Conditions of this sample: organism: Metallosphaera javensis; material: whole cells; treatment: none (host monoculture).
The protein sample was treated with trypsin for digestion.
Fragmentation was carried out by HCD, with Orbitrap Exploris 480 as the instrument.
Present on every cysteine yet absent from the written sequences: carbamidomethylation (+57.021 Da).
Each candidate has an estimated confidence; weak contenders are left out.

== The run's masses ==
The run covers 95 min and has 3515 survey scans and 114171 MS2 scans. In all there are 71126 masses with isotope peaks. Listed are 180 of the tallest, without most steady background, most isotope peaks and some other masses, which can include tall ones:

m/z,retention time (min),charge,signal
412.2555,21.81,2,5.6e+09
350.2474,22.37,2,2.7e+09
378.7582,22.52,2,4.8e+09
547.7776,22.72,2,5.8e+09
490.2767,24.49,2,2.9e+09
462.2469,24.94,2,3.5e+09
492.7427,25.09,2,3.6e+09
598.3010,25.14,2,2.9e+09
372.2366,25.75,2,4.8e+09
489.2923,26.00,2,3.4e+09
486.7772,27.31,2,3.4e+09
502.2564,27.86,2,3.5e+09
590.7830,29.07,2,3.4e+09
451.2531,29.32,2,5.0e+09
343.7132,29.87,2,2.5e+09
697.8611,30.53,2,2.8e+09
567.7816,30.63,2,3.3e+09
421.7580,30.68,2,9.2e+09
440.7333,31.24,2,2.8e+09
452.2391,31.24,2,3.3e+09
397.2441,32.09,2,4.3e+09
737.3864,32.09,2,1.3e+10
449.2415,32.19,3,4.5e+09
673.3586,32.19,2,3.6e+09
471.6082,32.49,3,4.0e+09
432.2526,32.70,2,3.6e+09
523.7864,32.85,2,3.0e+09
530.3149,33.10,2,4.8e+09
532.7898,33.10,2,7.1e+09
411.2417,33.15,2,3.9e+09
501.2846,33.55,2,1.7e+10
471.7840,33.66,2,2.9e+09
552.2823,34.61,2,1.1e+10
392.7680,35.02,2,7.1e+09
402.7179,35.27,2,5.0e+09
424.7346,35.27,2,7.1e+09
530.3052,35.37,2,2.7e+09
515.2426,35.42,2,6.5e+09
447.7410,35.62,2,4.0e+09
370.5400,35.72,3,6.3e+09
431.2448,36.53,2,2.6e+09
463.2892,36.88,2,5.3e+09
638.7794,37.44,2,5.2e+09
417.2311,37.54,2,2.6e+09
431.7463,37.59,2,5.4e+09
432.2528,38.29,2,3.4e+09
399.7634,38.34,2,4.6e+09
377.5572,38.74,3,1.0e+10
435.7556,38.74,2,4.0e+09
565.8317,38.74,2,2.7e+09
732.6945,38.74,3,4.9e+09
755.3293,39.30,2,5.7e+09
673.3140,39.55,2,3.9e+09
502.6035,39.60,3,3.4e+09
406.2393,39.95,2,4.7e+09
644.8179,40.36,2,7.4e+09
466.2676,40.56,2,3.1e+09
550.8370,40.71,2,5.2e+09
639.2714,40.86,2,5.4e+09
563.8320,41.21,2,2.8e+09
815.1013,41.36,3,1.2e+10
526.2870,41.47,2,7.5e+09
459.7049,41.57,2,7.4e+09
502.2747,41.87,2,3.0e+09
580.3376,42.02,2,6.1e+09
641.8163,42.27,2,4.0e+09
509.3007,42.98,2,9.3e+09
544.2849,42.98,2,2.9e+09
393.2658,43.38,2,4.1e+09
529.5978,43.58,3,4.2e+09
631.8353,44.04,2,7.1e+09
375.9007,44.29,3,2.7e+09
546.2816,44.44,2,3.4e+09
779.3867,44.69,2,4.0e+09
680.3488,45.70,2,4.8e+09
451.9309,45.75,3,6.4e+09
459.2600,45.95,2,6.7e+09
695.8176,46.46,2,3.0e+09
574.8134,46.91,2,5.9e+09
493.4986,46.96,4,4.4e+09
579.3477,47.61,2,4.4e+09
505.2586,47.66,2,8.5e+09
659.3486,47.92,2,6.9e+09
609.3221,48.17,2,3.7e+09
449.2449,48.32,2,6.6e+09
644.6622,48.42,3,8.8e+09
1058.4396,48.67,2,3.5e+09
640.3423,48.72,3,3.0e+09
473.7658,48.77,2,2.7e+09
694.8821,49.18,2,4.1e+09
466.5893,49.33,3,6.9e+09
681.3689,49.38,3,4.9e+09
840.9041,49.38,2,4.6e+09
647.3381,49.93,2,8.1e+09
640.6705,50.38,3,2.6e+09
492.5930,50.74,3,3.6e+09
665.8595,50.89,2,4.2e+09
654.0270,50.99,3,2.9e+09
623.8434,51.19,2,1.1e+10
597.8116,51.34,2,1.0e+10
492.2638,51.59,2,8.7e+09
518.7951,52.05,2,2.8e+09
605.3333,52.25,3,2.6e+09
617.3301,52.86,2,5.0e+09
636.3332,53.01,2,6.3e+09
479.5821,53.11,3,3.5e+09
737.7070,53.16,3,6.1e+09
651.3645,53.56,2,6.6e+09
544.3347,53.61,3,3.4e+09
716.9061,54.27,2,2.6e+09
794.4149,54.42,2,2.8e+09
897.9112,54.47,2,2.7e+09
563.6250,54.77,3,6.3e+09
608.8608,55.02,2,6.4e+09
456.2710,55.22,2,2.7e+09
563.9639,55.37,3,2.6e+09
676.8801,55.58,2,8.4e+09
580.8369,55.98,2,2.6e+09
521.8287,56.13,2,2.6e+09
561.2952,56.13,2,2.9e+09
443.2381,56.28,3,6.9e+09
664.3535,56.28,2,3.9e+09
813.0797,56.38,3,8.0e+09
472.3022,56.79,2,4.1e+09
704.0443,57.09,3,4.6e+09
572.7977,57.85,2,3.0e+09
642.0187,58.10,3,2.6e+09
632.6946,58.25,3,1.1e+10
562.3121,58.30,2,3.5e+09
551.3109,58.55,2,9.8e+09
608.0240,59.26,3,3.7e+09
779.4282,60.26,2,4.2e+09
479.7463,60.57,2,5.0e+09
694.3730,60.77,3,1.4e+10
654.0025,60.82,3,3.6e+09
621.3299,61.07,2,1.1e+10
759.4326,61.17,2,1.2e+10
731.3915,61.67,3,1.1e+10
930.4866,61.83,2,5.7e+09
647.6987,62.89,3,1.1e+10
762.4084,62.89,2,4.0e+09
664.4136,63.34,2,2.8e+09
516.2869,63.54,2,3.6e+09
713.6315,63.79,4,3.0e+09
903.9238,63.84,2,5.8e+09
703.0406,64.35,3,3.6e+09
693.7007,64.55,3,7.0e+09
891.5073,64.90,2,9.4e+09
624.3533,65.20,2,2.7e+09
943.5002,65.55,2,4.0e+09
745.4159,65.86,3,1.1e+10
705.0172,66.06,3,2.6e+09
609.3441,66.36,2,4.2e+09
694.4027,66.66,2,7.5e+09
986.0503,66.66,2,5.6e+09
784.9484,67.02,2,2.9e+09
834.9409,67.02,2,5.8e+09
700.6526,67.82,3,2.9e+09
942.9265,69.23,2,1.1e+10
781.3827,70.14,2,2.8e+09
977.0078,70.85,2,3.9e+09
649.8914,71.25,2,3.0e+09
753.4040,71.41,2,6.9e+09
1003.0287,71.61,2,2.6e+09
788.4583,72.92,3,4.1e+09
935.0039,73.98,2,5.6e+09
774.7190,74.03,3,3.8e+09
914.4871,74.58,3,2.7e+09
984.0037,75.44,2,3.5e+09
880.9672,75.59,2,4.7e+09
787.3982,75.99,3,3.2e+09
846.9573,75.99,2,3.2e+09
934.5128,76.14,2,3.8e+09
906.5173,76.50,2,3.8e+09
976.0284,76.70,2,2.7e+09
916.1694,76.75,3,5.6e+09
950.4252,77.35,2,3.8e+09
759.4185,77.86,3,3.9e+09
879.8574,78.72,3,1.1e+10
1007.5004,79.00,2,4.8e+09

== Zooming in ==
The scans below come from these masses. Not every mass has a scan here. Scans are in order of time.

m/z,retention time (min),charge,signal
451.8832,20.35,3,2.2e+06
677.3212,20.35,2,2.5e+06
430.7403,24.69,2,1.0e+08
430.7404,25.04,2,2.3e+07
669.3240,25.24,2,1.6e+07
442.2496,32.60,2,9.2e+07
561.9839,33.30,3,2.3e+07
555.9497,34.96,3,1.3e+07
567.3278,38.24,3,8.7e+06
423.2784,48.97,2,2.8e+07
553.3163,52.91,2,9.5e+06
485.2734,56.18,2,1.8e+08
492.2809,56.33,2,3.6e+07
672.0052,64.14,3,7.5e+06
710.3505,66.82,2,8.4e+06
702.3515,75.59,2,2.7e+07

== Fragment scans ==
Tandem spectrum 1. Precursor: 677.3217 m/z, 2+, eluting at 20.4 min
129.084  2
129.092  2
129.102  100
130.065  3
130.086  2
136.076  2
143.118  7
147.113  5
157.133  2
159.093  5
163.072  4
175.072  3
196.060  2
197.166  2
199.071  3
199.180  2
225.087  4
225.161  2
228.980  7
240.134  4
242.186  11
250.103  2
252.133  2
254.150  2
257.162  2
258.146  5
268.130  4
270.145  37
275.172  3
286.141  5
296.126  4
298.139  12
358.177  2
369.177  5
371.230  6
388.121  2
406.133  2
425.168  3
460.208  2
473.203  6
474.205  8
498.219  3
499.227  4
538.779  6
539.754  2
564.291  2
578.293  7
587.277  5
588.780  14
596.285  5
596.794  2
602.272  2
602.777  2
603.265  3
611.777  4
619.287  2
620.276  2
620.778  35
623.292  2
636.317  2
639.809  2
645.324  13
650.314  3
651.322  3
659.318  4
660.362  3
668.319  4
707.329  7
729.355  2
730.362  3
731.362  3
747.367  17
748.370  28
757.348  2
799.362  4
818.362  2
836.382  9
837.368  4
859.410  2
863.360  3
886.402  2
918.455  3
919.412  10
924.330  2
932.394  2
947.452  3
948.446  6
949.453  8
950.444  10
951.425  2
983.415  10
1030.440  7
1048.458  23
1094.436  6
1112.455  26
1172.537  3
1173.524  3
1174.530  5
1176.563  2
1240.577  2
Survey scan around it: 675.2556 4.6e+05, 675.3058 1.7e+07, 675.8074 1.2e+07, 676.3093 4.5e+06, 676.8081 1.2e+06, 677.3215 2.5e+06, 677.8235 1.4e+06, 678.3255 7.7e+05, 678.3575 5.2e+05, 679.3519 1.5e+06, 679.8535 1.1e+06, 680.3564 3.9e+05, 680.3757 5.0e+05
Explained peaks: y2 +SG at 163.072, y3 +S at 250.103, y5 +K(+14.02)W at 578.293, y6 +E at 707.329, y7 +E at 836.382, y8 +M(+15.99) at 983.415, y9 +E at 1112.455, y10²⁺ +K at 620.778, b2 +IK at 242.186, b3 +E at 371.230, b7 at 918.455, b9²⁺ +WS at 596.285, b10²⁺ +S at 639.809, y7-H2O at 818.362, y8-CH4SO at 919.412, y9-CH4SO at 1048.458, y9-H2O at 1094.436, y10-CH4SO²⁺ at 588.780, y10-H2O²⁺ at 611.777, b2-NH3 at 225.161, b9-NH3 at 1174.530, b9-H2O²⁺ at 587.277, p-CH4SO²⁺ at 645.324, p-H2O²⁺ at 668.319, imm(W) at 159.093
Candidate: IKEM(+15.99)EEK(+14.02)WSSG
Probability: 0.90

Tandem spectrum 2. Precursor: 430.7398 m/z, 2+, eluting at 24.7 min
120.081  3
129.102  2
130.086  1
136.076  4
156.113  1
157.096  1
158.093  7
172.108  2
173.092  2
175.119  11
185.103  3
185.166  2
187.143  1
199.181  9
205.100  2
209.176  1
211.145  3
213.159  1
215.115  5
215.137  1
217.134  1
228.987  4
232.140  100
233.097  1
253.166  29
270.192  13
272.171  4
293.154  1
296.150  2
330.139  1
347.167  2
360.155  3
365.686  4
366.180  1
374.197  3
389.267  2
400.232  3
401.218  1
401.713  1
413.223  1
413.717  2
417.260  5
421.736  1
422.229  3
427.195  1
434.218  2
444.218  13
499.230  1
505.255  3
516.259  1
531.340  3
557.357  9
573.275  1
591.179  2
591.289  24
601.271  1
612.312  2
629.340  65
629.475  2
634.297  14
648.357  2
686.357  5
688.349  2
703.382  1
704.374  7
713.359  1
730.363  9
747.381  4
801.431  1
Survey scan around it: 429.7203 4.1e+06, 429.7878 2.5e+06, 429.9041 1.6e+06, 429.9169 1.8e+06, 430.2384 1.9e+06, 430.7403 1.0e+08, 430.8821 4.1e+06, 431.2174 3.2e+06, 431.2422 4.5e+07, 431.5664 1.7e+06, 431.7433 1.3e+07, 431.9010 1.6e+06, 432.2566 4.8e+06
Explained peaks: y1 +R at 175.119, y2 +G at 232.140, y3 +D at 347.167, y4 +P at 444.218, y5 +F at 591.289, y5²⁺ at 296.150, y6 +R at 747.381, y6²⁺ at 374.197, b2 +IR at 270.192, b3 +F at 417.260, b5 +PD at 629.340, b6 +G at 686.357, y1-NH3 at 158.093, y2-NH3 at 215.115, y3-NH3 at 330.139, y4-NH3 at 427.195, y5-H2O at 573.275, y6-NH3 at 730.363, y6-NH3²⁺ at 365.686, b2-NH3 at 253.166, b3-NH3 at 400.232, b5-NH3 at 612.312, a3 at 389.267, p-H2O²⁺ at 421.736, p-NH3²⁺ at 422.229, int. FPD at 360.155, int. RFPD at 516.259, imm(F) at 120.081
Candidate: IRFPDGR
Probability: 0.99

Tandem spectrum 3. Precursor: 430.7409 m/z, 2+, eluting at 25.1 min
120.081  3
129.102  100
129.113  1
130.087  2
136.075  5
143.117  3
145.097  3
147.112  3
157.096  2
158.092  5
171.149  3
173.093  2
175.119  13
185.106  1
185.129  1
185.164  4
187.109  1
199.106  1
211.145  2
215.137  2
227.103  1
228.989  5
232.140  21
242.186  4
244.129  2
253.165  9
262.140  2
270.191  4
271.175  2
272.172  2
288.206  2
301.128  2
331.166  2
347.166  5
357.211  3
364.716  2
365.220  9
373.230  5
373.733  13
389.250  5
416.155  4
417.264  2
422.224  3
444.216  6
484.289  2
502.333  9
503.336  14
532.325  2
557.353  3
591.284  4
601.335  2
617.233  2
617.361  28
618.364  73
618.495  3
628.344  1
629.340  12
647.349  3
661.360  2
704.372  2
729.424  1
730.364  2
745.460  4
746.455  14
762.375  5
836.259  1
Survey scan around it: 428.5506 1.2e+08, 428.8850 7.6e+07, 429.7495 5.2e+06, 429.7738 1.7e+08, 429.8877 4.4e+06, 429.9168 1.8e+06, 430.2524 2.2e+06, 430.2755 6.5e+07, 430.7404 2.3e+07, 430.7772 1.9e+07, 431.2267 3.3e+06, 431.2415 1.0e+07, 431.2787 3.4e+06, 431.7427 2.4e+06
The same precursor as scan 2 and at about the same time. Shared peaks include that scan's b2, b3, b5, y1, y2, y3, y4 and y5.
Explained peaks: y1 +R at 175.119, y2 +G at 232.140, y3 +D at 347.166, y4 +P at 444.216, y5 +F at 591.284, b2 +IR at 270.191, b3 +F at 417.264, b5 +PD at 629.340, y1-NH3 at 158.092, y6-NH3 at 730.364, b2-NH3 at 253.165, p-NH3²⁺ at 422.224, imm(F) at 120.081, imm(R) at 129.113
Candidate: IRFPDGR
Probability: 0.95

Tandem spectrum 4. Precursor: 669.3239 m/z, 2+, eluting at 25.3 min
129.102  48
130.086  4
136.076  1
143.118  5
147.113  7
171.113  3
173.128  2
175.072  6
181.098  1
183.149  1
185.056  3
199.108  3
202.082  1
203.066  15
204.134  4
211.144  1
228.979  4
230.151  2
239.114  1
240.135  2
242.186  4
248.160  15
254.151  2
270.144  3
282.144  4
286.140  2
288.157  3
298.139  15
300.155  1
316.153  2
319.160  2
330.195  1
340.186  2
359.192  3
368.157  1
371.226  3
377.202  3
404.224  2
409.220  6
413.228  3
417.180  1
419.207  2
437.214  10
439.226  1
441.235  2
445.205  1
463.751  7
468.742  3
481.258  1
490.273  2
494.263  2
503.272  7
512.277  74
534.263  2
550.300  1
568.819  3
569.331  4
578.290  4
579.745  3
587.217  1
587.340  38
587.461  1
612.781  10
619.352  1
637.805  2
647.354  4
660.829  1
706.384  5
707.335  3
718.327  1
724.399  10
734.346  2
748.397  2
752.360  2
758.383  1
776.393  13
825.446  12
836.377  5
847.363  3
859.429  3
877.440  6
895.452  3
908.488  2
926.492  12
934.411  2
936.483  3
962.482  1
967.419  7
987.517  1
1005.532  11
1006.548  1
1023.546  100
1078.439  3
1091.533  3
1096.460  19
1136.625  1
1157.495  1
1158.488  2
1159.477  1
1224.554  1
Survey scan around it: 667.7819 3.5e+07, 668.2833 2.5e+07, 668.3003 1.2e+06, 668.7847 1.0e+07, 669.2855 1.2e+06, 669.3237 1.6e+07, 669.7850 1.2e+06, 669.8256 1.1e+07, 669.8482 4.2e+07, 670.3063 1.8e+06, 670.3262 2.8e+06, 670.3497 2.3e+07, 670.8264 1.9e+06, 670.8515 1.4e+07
Explained peaks: y5 at 578.290, y6 +E at 707.335, y7 +E at 836.377, y8 +M at 967.419, y9 +E at 1096.460, y10 +K at 1224.554, y10²⁺ at 612.781, b2 +IK at 242.186, b3 +E at 371.226, y9-H2O at 1078.439
Candidate: IKEMEEK(+14.02)WSSG
Probability: 0.35

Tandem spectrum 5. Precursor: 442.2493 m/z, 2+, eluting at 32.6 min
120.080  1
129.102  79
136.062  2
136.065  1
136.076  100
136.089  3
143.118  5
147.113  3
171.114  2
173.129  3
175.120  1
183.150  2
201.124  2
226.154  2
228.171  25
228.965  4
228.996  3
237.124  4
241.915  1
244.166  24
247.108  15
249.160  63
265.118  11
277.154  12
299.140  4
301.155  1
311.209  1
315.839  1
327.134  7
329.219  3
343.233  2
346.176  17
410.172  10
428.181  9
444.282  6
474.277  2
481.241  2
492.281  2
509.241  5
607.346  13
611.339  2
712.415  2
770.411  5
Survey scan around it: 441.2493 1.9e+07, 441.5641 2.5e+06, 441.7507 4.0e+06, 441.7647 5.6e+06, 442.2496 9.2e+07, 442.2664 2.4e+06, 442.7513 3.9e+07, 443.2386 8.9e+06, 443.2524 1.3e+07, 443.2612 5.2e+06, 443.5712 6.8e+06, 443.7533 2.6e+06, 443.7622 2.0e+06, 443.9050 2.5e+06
Explained peaks: y2 +KP at 244.166, y3 +V at 343.233, y4 +T at 444.282, y5 +Y at 607.346, y6 +Y at 770.411, b2 +LY at 277.154, y2-H2O at 226.154, a2 at 249.160, int. TV-CO at 173.129, int. TV at 201.124, int. VK at 228.171, int. YT-CO at 237.124, int. YT-H2O at 247.108, int. YT at 265.118, int. YY-CO at 299.140, int. TVK-H2O at 311.209, int. YY at 327.134, int. TVK at 329.219, int. YYT-H2O at 410.172, int. YYT at 428.181, int. YTVK at 492.281, imm(Y) at 136.076
Candidate: LYYTVKP
Probability: 0.90

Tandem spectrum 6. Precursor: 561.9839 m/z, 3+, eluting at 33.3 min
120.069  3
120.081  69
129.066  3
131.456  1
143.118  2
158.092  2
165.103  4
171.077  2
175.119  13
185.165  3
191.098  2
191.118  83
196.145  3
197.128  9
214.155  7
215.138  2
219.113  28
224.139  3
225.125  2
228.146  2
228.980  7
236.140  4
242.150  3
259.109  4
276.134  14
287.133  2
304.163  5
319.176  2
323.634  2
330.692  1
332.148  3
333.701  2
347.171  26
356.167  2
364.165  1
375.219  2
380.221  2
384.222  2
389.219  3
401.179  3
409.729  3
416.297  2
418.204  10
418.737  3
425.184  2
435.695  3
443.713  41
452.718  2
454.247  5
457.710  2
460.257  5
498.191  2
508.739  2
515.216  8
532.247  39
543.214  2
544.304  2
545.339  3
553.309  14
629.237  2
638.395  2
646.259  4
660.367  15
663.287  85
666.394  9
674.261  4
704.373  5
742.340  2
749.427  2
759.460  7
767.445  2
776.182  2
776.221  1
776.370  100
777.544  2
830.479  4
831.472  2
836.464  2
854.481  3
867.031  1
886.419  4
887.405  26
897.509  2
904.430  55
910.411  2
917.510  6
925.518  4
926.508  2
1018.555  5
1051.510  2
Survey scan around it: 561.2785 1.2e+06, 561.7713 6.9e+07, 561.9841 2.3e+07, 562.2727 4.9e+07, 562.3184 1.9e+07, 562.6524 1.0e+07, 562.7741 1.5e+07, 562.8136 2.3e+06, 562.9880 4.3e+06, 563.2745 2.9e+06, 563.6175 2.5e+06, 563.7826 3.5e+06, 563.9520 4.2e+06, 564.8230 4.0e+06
Explained peaks: y3 +IRK at 416.297, y4 +E at 545.339, y5 +D at 660.367, y5²⁺ at 330.692, y6²⁺ +V at 380.221, y7 +A at 830.479, y8 +S at 917.510, y9 +T at 1018.555, b2 +AR at 228.146, b4 +PE at 454.247, b5 +V at 553.309, b6 +I at 666.394, b6²⁺ at 333.701, b7 +T at 767.445, b7²⁺ at 384.222, b8 +S at 854.481, b9 +A at 925.518, b4-NH3²⁺ at 219.113, b7-H2O at 749.427, b7-H2O²⁺ at 375.219, b8-H2O at 836.464, b8-H2O²⁺ at 418.737, a6 at 638.395
Candidate: ARPEVITSAVDEIRK
Probability: 0.90
Probably mixed in: AFQLMNNER (2+), giving y1 at 175.119, y2 at 304.163, b3 at 347.171, y3 at 418.204, b4 at 460.257, y4 at 532.247, y5 at 663.287, y6 at 776.370, y7 at 904.430

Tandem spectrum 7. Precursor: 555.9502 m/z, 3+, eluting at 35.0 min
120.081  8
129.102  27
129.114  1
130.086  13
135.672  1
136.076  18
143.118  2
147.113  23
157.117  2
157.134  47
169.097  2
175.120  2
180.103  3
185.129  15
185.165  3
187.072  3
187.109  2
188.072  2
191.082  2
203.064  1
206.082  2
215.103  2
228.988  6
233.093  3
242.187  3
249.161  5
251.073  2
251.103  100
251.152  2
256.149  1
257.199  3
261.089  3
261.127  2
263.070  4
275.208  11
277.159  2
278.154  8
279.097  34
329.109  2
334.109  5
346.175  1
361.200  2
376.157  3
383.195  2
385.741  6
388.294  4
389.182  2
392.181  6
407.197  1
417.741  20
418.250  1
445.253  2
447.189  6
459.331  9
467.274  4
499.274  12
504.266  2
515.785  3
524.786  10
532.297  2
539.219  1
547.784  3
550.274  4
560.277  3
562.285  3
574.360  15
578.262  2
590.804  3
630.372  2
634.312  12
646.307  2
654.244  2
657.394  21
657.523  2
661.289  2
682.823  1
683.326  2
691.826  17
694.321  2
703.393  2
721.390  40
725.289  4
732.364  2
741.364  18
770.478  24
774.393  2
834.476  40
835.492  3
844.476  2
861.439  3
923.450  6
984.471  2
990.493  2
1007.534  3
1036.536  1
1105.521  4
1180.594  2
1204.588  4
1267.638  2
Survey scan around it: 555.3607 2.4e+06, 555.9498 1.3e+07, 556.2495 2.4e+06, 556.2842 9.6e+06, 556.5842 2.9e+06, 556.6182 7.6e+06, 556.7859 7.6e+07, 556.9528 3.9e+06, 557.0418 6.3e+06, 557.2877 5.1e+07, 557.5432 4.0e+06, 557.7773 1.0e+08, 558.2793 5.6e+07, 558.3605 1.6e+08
Explained peaks: y1 +K at 147.113, y8 at 923.450, y9 +I at 1036.536, y10²⁺ +S at 562.285, y11 +G at 1180.594, y11²⁺ at 590.804, y12 +S at 1267.638, y12²⁺ at 634.312, y13²⁺ +D at 691.826, y14²⁺ +V at 741.364, b2 +AI at 185.129, y1-H2O at 129.102, y1-NH3 at 130.086, y6-CH4SO at 646.307, y13-H2O²⁺ at 682.823, y13-NH3²⁺ at 683.326, y14-H2O²⁺ at 732.364, a2 at 157.134, p-NH3³⁺ at 550.274
Candidate: AIVDSGSIAK(+14.02)ASEEM(+15.99)K
Probability: 0.50
Alternative assignments: AIVDSGSIAKASE(+14.02)EM(+15.99)K 0.15; AIVDSGSIAKASEE(+14.02)M(+15.99)K 0.15

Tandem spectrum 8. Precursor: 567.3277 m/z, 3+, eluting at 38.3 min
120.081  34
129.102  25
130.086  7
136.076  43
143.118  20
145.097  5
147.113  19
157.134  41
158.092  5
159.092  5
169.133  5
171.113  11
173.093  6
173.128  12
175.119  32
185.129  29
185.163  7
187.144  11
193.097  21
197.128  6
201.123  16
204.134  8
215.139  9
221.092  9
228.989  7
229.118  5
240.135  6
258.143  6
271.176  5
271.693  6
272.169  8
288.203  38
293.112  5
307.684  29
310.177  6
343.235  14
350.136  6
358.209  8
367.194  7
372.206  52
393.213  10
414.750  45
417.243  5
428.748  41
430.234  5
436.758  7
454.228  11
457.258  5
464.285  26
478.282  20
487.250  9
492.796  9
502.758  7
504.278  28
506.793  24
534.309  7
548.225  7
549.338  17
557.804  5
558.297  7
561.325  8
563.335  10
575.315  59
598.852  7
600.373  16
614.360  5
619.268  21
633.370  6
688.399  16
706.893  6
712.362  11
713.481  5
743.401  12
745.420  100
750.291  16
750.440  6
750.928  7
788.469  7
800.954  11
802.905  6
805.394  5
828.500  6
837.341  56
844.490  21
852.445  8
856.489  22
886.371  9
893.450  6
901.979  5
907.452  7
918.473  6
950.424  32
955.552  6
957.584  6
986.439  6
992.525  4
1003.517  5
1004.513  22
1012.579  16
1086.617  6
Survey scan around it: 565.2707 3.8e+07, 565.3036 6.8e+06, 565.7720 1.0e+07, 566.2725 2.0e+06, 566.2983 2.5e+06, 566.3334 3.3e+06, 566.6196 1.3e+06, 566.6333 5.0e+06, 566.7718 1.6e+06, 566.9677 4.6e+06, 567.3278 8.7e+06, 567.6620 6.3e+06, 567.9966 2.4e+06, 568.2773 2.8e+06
Explained peaks: y1 +R at 175.119, y2 +I at 288.203, y3 +E at 417.243, y4 +S at 504.278, y5 +A at 575.315, y6 +L at 688.399, y7 +G at 745.420, y8 +V at 844.490, y10 +EL at 1086.617, y14²⁺ at 800.954, y14³⁺ at 534.309, b2 +VT at 201.123, b3 +K(+14.02) at 343.235, b5 +RD at 614.360, b5²⁺ at 307.684, b6 +E at 743.401, b6²⁺ at 372.206, b7 +L at 856.489, b7²⁺ at 428.748, b8 +V at 955.552, b8²⁺ at 478.282, b9 +G at 1012.579, b9²⁺ at 506.793, b10²⁺ +L at 563.335, b11²⁺ +A at 598.852, b13²⁺ +SE at 706.893, y1-NH3 at 158.092, y2-NH3 at 271.176, y4-NH3 at 487.250, b12-H2O²⁺ at 633.370, a2 at 173.128, a7 at 828.500, p-H2O³⁺ at 561.325, int. GL-CO at 143.118, int. LA-CO at 157.134, int. GL at 171.113, int. LA at 185.129
Candidate: VTK(+14.02)RDELVGLASEIR
Probability: 0.50
Alternative assignments: VTKRD(+14.02)ELVGLASEIR 0.25; VTKR(+14.02)DELVGLASEIR 0.10

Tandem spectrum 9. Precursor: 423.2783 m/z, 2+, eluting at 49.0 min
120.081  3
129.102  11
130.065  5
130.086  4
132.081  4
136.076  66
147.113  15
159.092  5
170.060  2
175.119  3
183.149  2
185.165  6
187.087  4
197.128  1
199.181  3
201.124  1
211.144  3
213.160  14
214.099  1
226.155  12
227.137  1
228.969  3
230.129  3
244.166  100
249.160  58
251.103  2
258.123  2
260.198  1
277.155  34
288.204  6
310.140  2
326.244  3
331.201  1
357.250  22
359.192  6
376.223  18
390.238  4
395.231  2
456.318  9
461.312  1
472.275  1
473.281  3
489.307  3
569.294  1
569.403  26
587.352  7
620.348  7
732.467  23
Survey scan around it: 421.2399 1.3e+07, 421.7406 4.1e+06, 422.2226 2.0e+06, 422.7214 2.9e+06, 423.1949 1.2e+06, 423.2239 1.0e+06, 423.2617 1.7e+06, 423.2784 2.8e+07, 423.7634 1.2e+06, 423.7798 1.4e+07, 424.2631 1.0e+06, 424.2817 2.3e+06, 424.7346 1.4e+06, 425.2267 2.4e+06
Explained peaks: y1 +K at 147.113, y2 +P at 244.166, y3 +L at 357.250, y4 +V at 456.318, y5 +L at 569.403, y6 +Y at 732.467, b2 +IY at 277.155, b3 +L at 390.238, b4 +V at 489.307, y1-H2O at 129.102, y1-NH3 at 130.086, y2-H2O at 226.155, y2-NH3 at 227.137, a2 at 249.160, a4 at 461.312, int. LP-CO at 183.149, int. LV-CO at 185.165, int. LP at 211.144, int. LV at 213.160, int. LVL at 326.244, int. YLV at 376.223, imm(Y) at 136.076
Candidate: IYLVLPK
Probability: 0.99

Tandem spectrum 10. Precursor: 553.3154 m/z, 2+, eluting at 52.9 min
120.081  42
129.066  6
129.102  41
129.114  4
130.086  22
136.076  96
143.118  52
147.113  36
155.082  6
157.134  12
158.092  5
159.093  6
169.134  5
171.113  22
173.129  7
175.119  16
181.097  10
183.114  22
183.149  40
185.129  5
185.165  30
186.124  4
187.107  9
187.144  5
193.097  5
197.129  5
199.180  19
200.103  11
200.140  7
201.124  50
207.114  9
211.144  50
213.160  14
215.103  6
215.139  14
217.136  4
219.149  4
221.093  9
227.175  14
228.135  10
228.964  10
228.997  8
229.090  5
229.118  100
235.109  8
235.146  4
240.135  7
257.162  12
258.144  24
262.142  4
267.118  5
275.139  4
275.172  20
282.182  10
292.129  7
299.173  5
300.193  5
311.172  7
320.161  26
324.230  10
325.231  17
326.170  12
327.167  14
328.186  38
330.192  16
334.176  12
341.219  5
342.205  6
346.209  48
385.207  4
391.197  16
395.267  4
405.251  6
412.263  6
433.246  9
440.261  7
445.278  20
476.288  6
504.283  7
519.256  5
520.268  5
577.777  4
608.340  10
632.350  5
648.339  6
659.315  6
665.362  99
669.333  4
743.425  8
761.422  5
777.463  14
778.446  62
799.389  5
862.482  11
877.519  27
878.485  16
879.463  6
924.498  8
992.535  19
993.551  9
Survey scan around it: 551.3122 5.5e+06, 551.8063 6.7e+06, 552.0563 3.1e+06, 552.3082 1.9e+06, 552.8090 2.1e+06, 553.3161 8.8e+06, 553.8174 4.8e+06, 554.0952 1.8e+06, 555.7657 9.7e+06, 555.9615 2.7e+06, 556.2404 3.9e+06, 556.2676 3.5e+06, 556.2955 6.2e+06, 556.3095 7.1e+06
Explained peaks: y1 +K at 147.113, y2 +Q at 275.172, y3 +A at 346.209, y4 +V at 445.278, y5 +Y at 608.340, y6 +G at 665.362, y7 +L at 778.446, y8 +V at 877.519, y9 +D at 992.535, b2 +LD at 229.118, b3 +V at 328.186, y1-H2O at 129.102, y1-NH3 at 130.086, y2-H2O at 257.162, y2-NH3 at 258.144, y6-NH3 at 648.339, y7-NH3 at 761.422, a2 at 201.124, a3 at 300.193, int. LG-CO at 143.118, int. LG at 171.113, int. VL-CO at 185.165, int. DV-CO at 187.107, int. GY-CO at 193.097, int. AQ at 200.103, int. VL at 213.160, int. DV at 215.103, int. GY at 221.093, int. VAQ at 299.173, int. GYV at 320.161, int. LGY at 334.176, int. DVLG at 385.207, int. GYVA at 391.197, int. VLGY at 433.246, imm(Y) at 136.076
Candidate: LDVLGYVAQK
Probability: 0.99

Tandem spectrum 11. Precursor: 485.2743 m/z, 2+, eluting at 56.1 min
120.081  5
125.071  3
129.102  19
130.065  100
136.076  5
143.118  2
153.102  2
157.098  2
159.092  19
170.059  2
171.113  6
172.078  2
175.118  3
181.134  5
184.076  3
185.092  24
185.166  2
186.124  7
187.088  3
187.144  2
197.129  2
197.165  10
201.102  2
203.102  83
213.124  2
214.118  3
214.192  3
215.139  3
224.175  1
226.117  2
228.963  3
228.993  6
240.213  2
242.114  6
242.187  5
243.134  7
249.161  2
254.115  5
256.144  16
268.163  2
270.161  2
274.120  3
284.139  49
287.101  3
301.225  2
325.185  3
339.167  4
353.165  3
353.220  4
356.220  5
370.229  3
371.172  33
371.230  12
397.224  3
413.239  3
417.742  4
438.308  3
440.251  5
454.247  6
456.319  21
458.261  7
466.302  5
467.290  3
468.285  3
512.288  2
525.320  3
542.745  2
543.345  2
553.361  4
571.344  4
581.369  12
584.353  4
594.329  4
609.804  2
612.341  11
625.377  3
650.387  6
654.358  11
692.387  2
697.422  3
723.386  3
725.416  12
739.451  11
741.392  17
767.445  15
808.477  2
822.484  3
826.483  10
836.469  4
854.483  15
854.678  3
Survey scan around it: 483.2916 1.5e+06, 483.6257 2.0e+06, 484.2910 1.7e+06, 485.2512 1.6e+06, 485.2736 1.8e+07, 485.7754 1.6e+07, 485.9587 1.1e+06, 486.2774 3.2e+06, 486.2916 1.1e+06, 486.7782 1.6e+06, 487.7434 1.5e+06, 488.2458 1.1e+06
Explained peaks: y2 +SP at 203.102, b2 +KL at 242.187, b3 +E at 371.230, b5 +IP at 581.369, b6 +W at 767.445, b7 +S at 854.483, y2-H2O at 185.092, y3-H2O at 371.172, b2-H2O at 224.175, b3-H2O at 353.220, b4-H2O at 466.302, b4-NH3 at 467.290, b7-H2O at 836.469, a2 at 214.192, a6 at 739.451, a7 at 826.483, int. LEI at 356.220, int. IPW at 397.224, imm(W) at 159.092
Candidate: KLEIPWSP
Probability: 0.98

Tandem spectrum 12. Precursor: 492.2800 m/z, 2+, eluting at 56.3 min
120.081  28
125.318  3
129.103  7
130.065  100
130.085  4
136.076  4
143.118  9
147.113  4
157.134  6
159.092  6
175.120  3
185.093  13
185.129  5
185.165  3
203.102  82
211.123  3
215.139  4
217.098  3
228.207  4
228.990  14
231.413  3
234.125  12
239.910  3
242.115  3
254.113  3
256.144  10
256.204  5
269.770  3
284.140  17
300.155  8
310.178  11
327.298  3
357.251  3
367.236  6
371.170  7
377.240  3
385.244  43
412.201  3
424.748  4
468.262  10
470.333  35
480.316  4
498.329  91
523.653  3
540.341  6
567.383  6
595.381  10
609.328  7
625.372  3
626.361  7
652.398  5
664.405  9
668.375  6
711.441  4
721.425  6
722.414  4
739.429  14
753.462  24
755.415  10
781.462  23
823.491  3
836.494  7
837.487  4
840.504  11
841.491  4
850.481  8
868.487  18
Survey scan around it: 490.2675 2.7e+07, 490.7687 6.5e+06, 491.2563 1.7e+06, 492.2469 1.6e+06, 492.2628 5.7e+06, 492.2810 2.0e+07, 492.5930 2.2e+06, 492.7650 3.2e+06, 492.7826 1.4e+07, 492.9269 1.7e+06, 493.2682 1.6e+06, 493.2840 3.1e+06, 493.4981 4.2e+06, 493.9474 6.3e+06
Relative to scan 11, the neutral mass is about 14.01 Da heavier. The peaks in common include that scan's y2. Moved by the same mass: scan 11's b2 to 256.204, b3 to 385.244, b5 to 595.381, b6 to 781.462, b7 to 868.487.
Explained peaks: y2 +SP at 203.102, b2 +K(+14.02)L at 256.204, b3 +E at 385.244, b4 +I at 498.329, b5 +P at 595.381, b6 +W at 781.462, b7 +S at 868.487, y2-H2O at 185.093, y3-H2O at 371.170, b3-H2O at 367.236, b4-H2O at 480.316, b7-H2O at 850.481, a2 at 228.207, a3 at 357.251, a4 at 470.333, a5 at 567.383, a6 at 753.462, int. PW-CO at 256.144, int. PW at 284.140, imm(W) at 159.092
Candidate: K(+14.02)LEIPWSP
Probability: 0.85

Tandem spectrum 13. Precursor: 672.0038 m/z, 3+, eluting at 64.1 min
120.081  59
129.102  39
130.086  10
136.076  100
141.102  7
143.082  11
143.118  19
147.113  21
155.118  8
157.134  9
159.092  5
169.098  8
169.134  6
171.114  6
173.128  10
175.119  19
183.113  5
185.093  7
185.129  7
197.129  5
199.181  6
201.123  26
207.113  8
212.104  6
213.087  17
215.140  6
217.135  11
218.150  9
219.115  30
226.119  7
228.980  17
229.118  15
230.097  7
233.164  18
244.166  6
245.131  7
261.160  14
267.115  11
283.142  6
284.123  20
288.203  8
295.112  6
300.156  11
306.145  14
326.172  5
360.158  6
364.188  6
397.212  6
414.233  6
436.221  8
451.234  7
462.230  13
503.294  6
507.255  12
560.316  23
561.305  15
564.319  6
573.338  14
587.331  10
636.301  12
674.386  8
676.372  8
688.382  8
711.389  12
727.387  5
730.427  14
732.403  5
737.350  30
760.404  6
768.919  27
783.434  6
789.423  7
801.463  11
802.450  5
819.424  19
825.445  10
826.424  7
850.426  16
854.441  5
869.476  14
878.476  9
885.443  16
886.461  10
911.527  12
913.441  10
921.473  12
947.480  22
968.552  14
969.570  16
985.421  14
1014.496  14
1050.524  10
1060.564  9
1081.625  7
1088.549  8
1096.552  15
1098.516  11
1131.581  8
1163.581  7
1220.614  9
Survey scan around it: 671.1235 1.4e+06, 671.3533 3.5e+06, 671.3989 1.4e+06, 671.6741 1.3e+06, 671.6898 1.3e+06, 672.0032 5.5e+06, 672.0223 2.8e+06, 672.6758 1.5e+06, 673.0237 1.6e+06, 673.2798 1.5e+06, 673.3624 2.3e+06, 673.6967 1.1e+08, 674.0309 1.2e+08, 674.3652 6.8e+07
Explained peaks: y1 +K at 147.113, y2 +A at 218.150, y4 +SM at 436.221, y5 +A at 507.255, y6 +E at 636.301, y7 +T at 737.350, y9 +AL at 921.473, y10 +E at 1050.524, y12 +GI at 1220.614, y16²⁺ at 854.441, b2 +AA at 143.082, b3 +Y at 306.145, b8 at 850.426, b11 +IEA at 1163.581, y1-H2O at 129.102, y1-NH3 at 130.086, y2-NH3 at 201.123, y5-H2O²⁺ at 245.131, int. GIE at 300.156, int. MLD at 360.158, int. LDKG at 414.233, imm(Y) at 136.076
Candidate: AAYMLDKGIEALTEASMAK isolated at M+1
Probability: 0.99

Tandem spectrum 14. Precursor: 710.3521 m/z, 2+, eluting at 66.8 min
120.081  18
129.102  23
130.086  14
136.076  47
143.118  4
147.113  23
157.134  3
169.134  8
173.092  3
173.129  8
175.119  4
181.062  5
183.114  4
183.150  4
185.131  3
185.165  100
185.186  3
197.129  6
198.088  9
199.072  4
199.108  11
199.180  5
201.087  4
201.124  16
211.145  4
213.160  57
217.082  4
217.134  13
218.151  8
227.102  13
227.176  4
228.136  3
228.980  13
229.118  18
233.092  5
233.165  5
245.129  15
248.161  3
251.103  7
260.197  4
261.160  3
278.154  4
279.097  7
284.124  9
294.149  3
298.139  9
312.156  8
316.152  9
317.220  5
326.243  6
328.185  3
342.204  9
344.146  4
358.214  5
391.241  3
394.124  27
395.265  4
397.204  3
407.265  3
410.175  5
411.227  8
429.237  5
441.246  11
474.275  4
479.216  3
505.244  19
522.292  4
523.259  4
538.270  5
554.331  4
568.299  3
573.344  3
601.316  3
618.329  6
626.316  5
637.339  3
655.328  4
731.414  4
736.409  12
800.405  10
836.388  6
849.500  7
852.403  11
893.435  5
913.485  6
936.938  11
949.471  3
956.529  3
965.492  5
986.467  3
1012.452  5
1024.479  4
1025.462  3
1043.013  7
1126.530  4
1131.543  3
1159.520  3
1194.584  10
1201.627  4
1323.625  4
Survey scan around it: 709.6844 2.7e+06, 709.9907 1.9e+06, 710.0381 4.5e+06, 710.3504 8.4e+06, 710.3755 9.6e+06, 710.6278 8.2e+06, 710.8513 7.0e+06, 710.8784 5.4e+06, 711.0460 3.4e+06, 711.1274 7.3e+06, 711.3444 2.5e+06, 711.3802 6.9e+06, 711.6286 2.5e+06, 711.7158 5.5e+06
Explained peaks: y1 +K at 147.113, y2 +M at 278.154, y3 +L at 391.241, y4 +M(+15.99) at 538.270, y5 +V at 637.339, y6 +Y at 800.405, y7 +I at 913.485, b2 +YD at 279.097, b3 +D at 394.124, y1-H2O at 129.102, y1-NH3 at 130.086, y4-CH4SO at 474.275, y5-CH4SO at 573.344, y6-CH4SO at 736.409, a2 at 251.103, imm(Y) at 136.076
Candidate: YDDLIYVM(+15.99)LMK
Probability: 0.80
Alternative assignments: YDDLIYVMLM(+15.99)K 0.05

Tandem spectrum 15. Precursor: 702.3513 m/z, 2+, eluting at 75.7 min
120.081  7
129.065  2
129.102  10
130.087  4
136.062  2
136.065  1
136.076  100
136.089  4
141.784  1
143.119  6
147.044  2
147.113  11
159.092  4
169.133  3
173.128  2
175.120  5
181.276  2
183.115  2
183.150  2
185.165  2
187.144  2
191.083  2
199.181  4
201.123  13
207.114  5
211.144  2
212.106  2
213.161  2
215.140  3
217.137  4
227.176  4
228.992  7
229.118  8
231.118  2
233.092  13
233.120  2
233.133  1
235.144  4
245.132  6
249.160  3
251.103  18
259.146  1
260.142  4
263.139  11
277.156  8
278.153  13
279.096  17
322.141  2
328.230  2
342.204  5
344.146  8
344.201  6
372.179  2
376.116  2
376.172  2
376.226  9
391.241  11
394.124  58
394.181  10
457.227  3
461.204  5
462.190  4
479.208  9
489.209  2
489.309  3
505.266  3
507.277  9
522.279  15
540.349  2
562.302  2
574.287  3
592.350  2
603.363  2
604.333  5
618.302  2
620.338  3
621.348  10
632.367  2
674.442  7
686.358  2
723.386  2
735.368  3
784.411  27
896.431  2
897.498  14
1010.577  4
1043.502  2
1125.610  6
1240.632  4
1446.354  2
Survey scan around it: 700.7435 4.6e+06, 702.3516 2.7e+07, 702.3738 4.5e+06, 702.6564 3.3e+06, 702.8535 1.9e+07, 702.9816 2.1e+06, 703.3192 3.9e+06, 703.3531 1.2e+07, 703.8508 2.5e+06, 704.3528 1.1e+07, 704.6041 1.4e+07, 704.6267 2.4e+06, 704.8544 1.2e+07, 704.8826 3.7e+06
Explained peaks: y1 +K at 147.113, y2 +M at 278.153, y3 +L at 391.241, y4 +M at 522.279, y5 +V at 621.348, y6 +Y at 784.411, y7 +I at 897.498, y8 +L at 1010.577, y9 +D at 1125.610, y10 +D at 1240.632, b2 +YD at 279.096, b3 +D at 394.124, y1-H2O at 129.102, y1-NH3 at 130.087, y2-H2O at 260.142, b3-H2O at 376.116, a2 at 251.103, int. LI-CO at 199.181, int. DL-CO at 201.123, int. ML-CO at 217.137, int. LI at 227.176, int. DL at 229.118, int. VM at 231.118, int. YV-CO at 235.144, int. ML at 245.132, int. IY-CO at 249.160, int. YV at 263.139, int. IY at 277.156, int. DLI at 342.204, int. DDL at 344.146, int. VML at 344.201, int. MLM at 376.172, int. IYV at 376.226, int. YVM at 394.181, int. DDLI at 457.227, int. LIYV at 489.309, int. DLIY at 505.266, imm(Y) at 136.076
Candidate: YDDLIYVMLMK
Probability: 0.99

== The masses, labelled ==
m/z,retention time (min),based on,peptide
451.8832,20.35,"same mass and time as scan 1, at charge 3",IKEM(+15.99)EEK(+14.02)WSSG
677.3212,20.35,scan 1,IKEM(+15.99)EEK(+14.02)WSSG
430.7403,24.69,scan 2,IRFPDGR
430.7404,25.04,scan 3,IRFPDGR
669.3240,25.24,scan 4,IKEMEEK(+14.02)WSSG (only a guess)
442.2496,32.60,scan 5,LYYTVKP
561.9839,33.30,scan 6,ARPEVITSAVDEIRK
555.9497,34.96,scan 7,AIVDSGSIAK(+14.02)ASEEM(+15.99)K (site uncertain)
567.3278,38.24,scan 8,VTK(+14.02)RDELVGLASEIR (site uncertain)
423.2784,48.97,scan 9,IYLVLPK
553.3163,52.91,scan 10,LDVLGYVAQK
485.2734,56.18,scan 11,KLEIPWSP
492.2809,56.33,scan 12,K(+14.02)LEIPWSP
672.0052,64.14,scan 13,AAYMLDKGIEALTEASMAK isolated at M+1
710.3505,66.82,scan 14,YDDLIYVM(+15.99)LMK (site uncertain)
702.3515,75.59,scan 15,YDDLIYVMLMK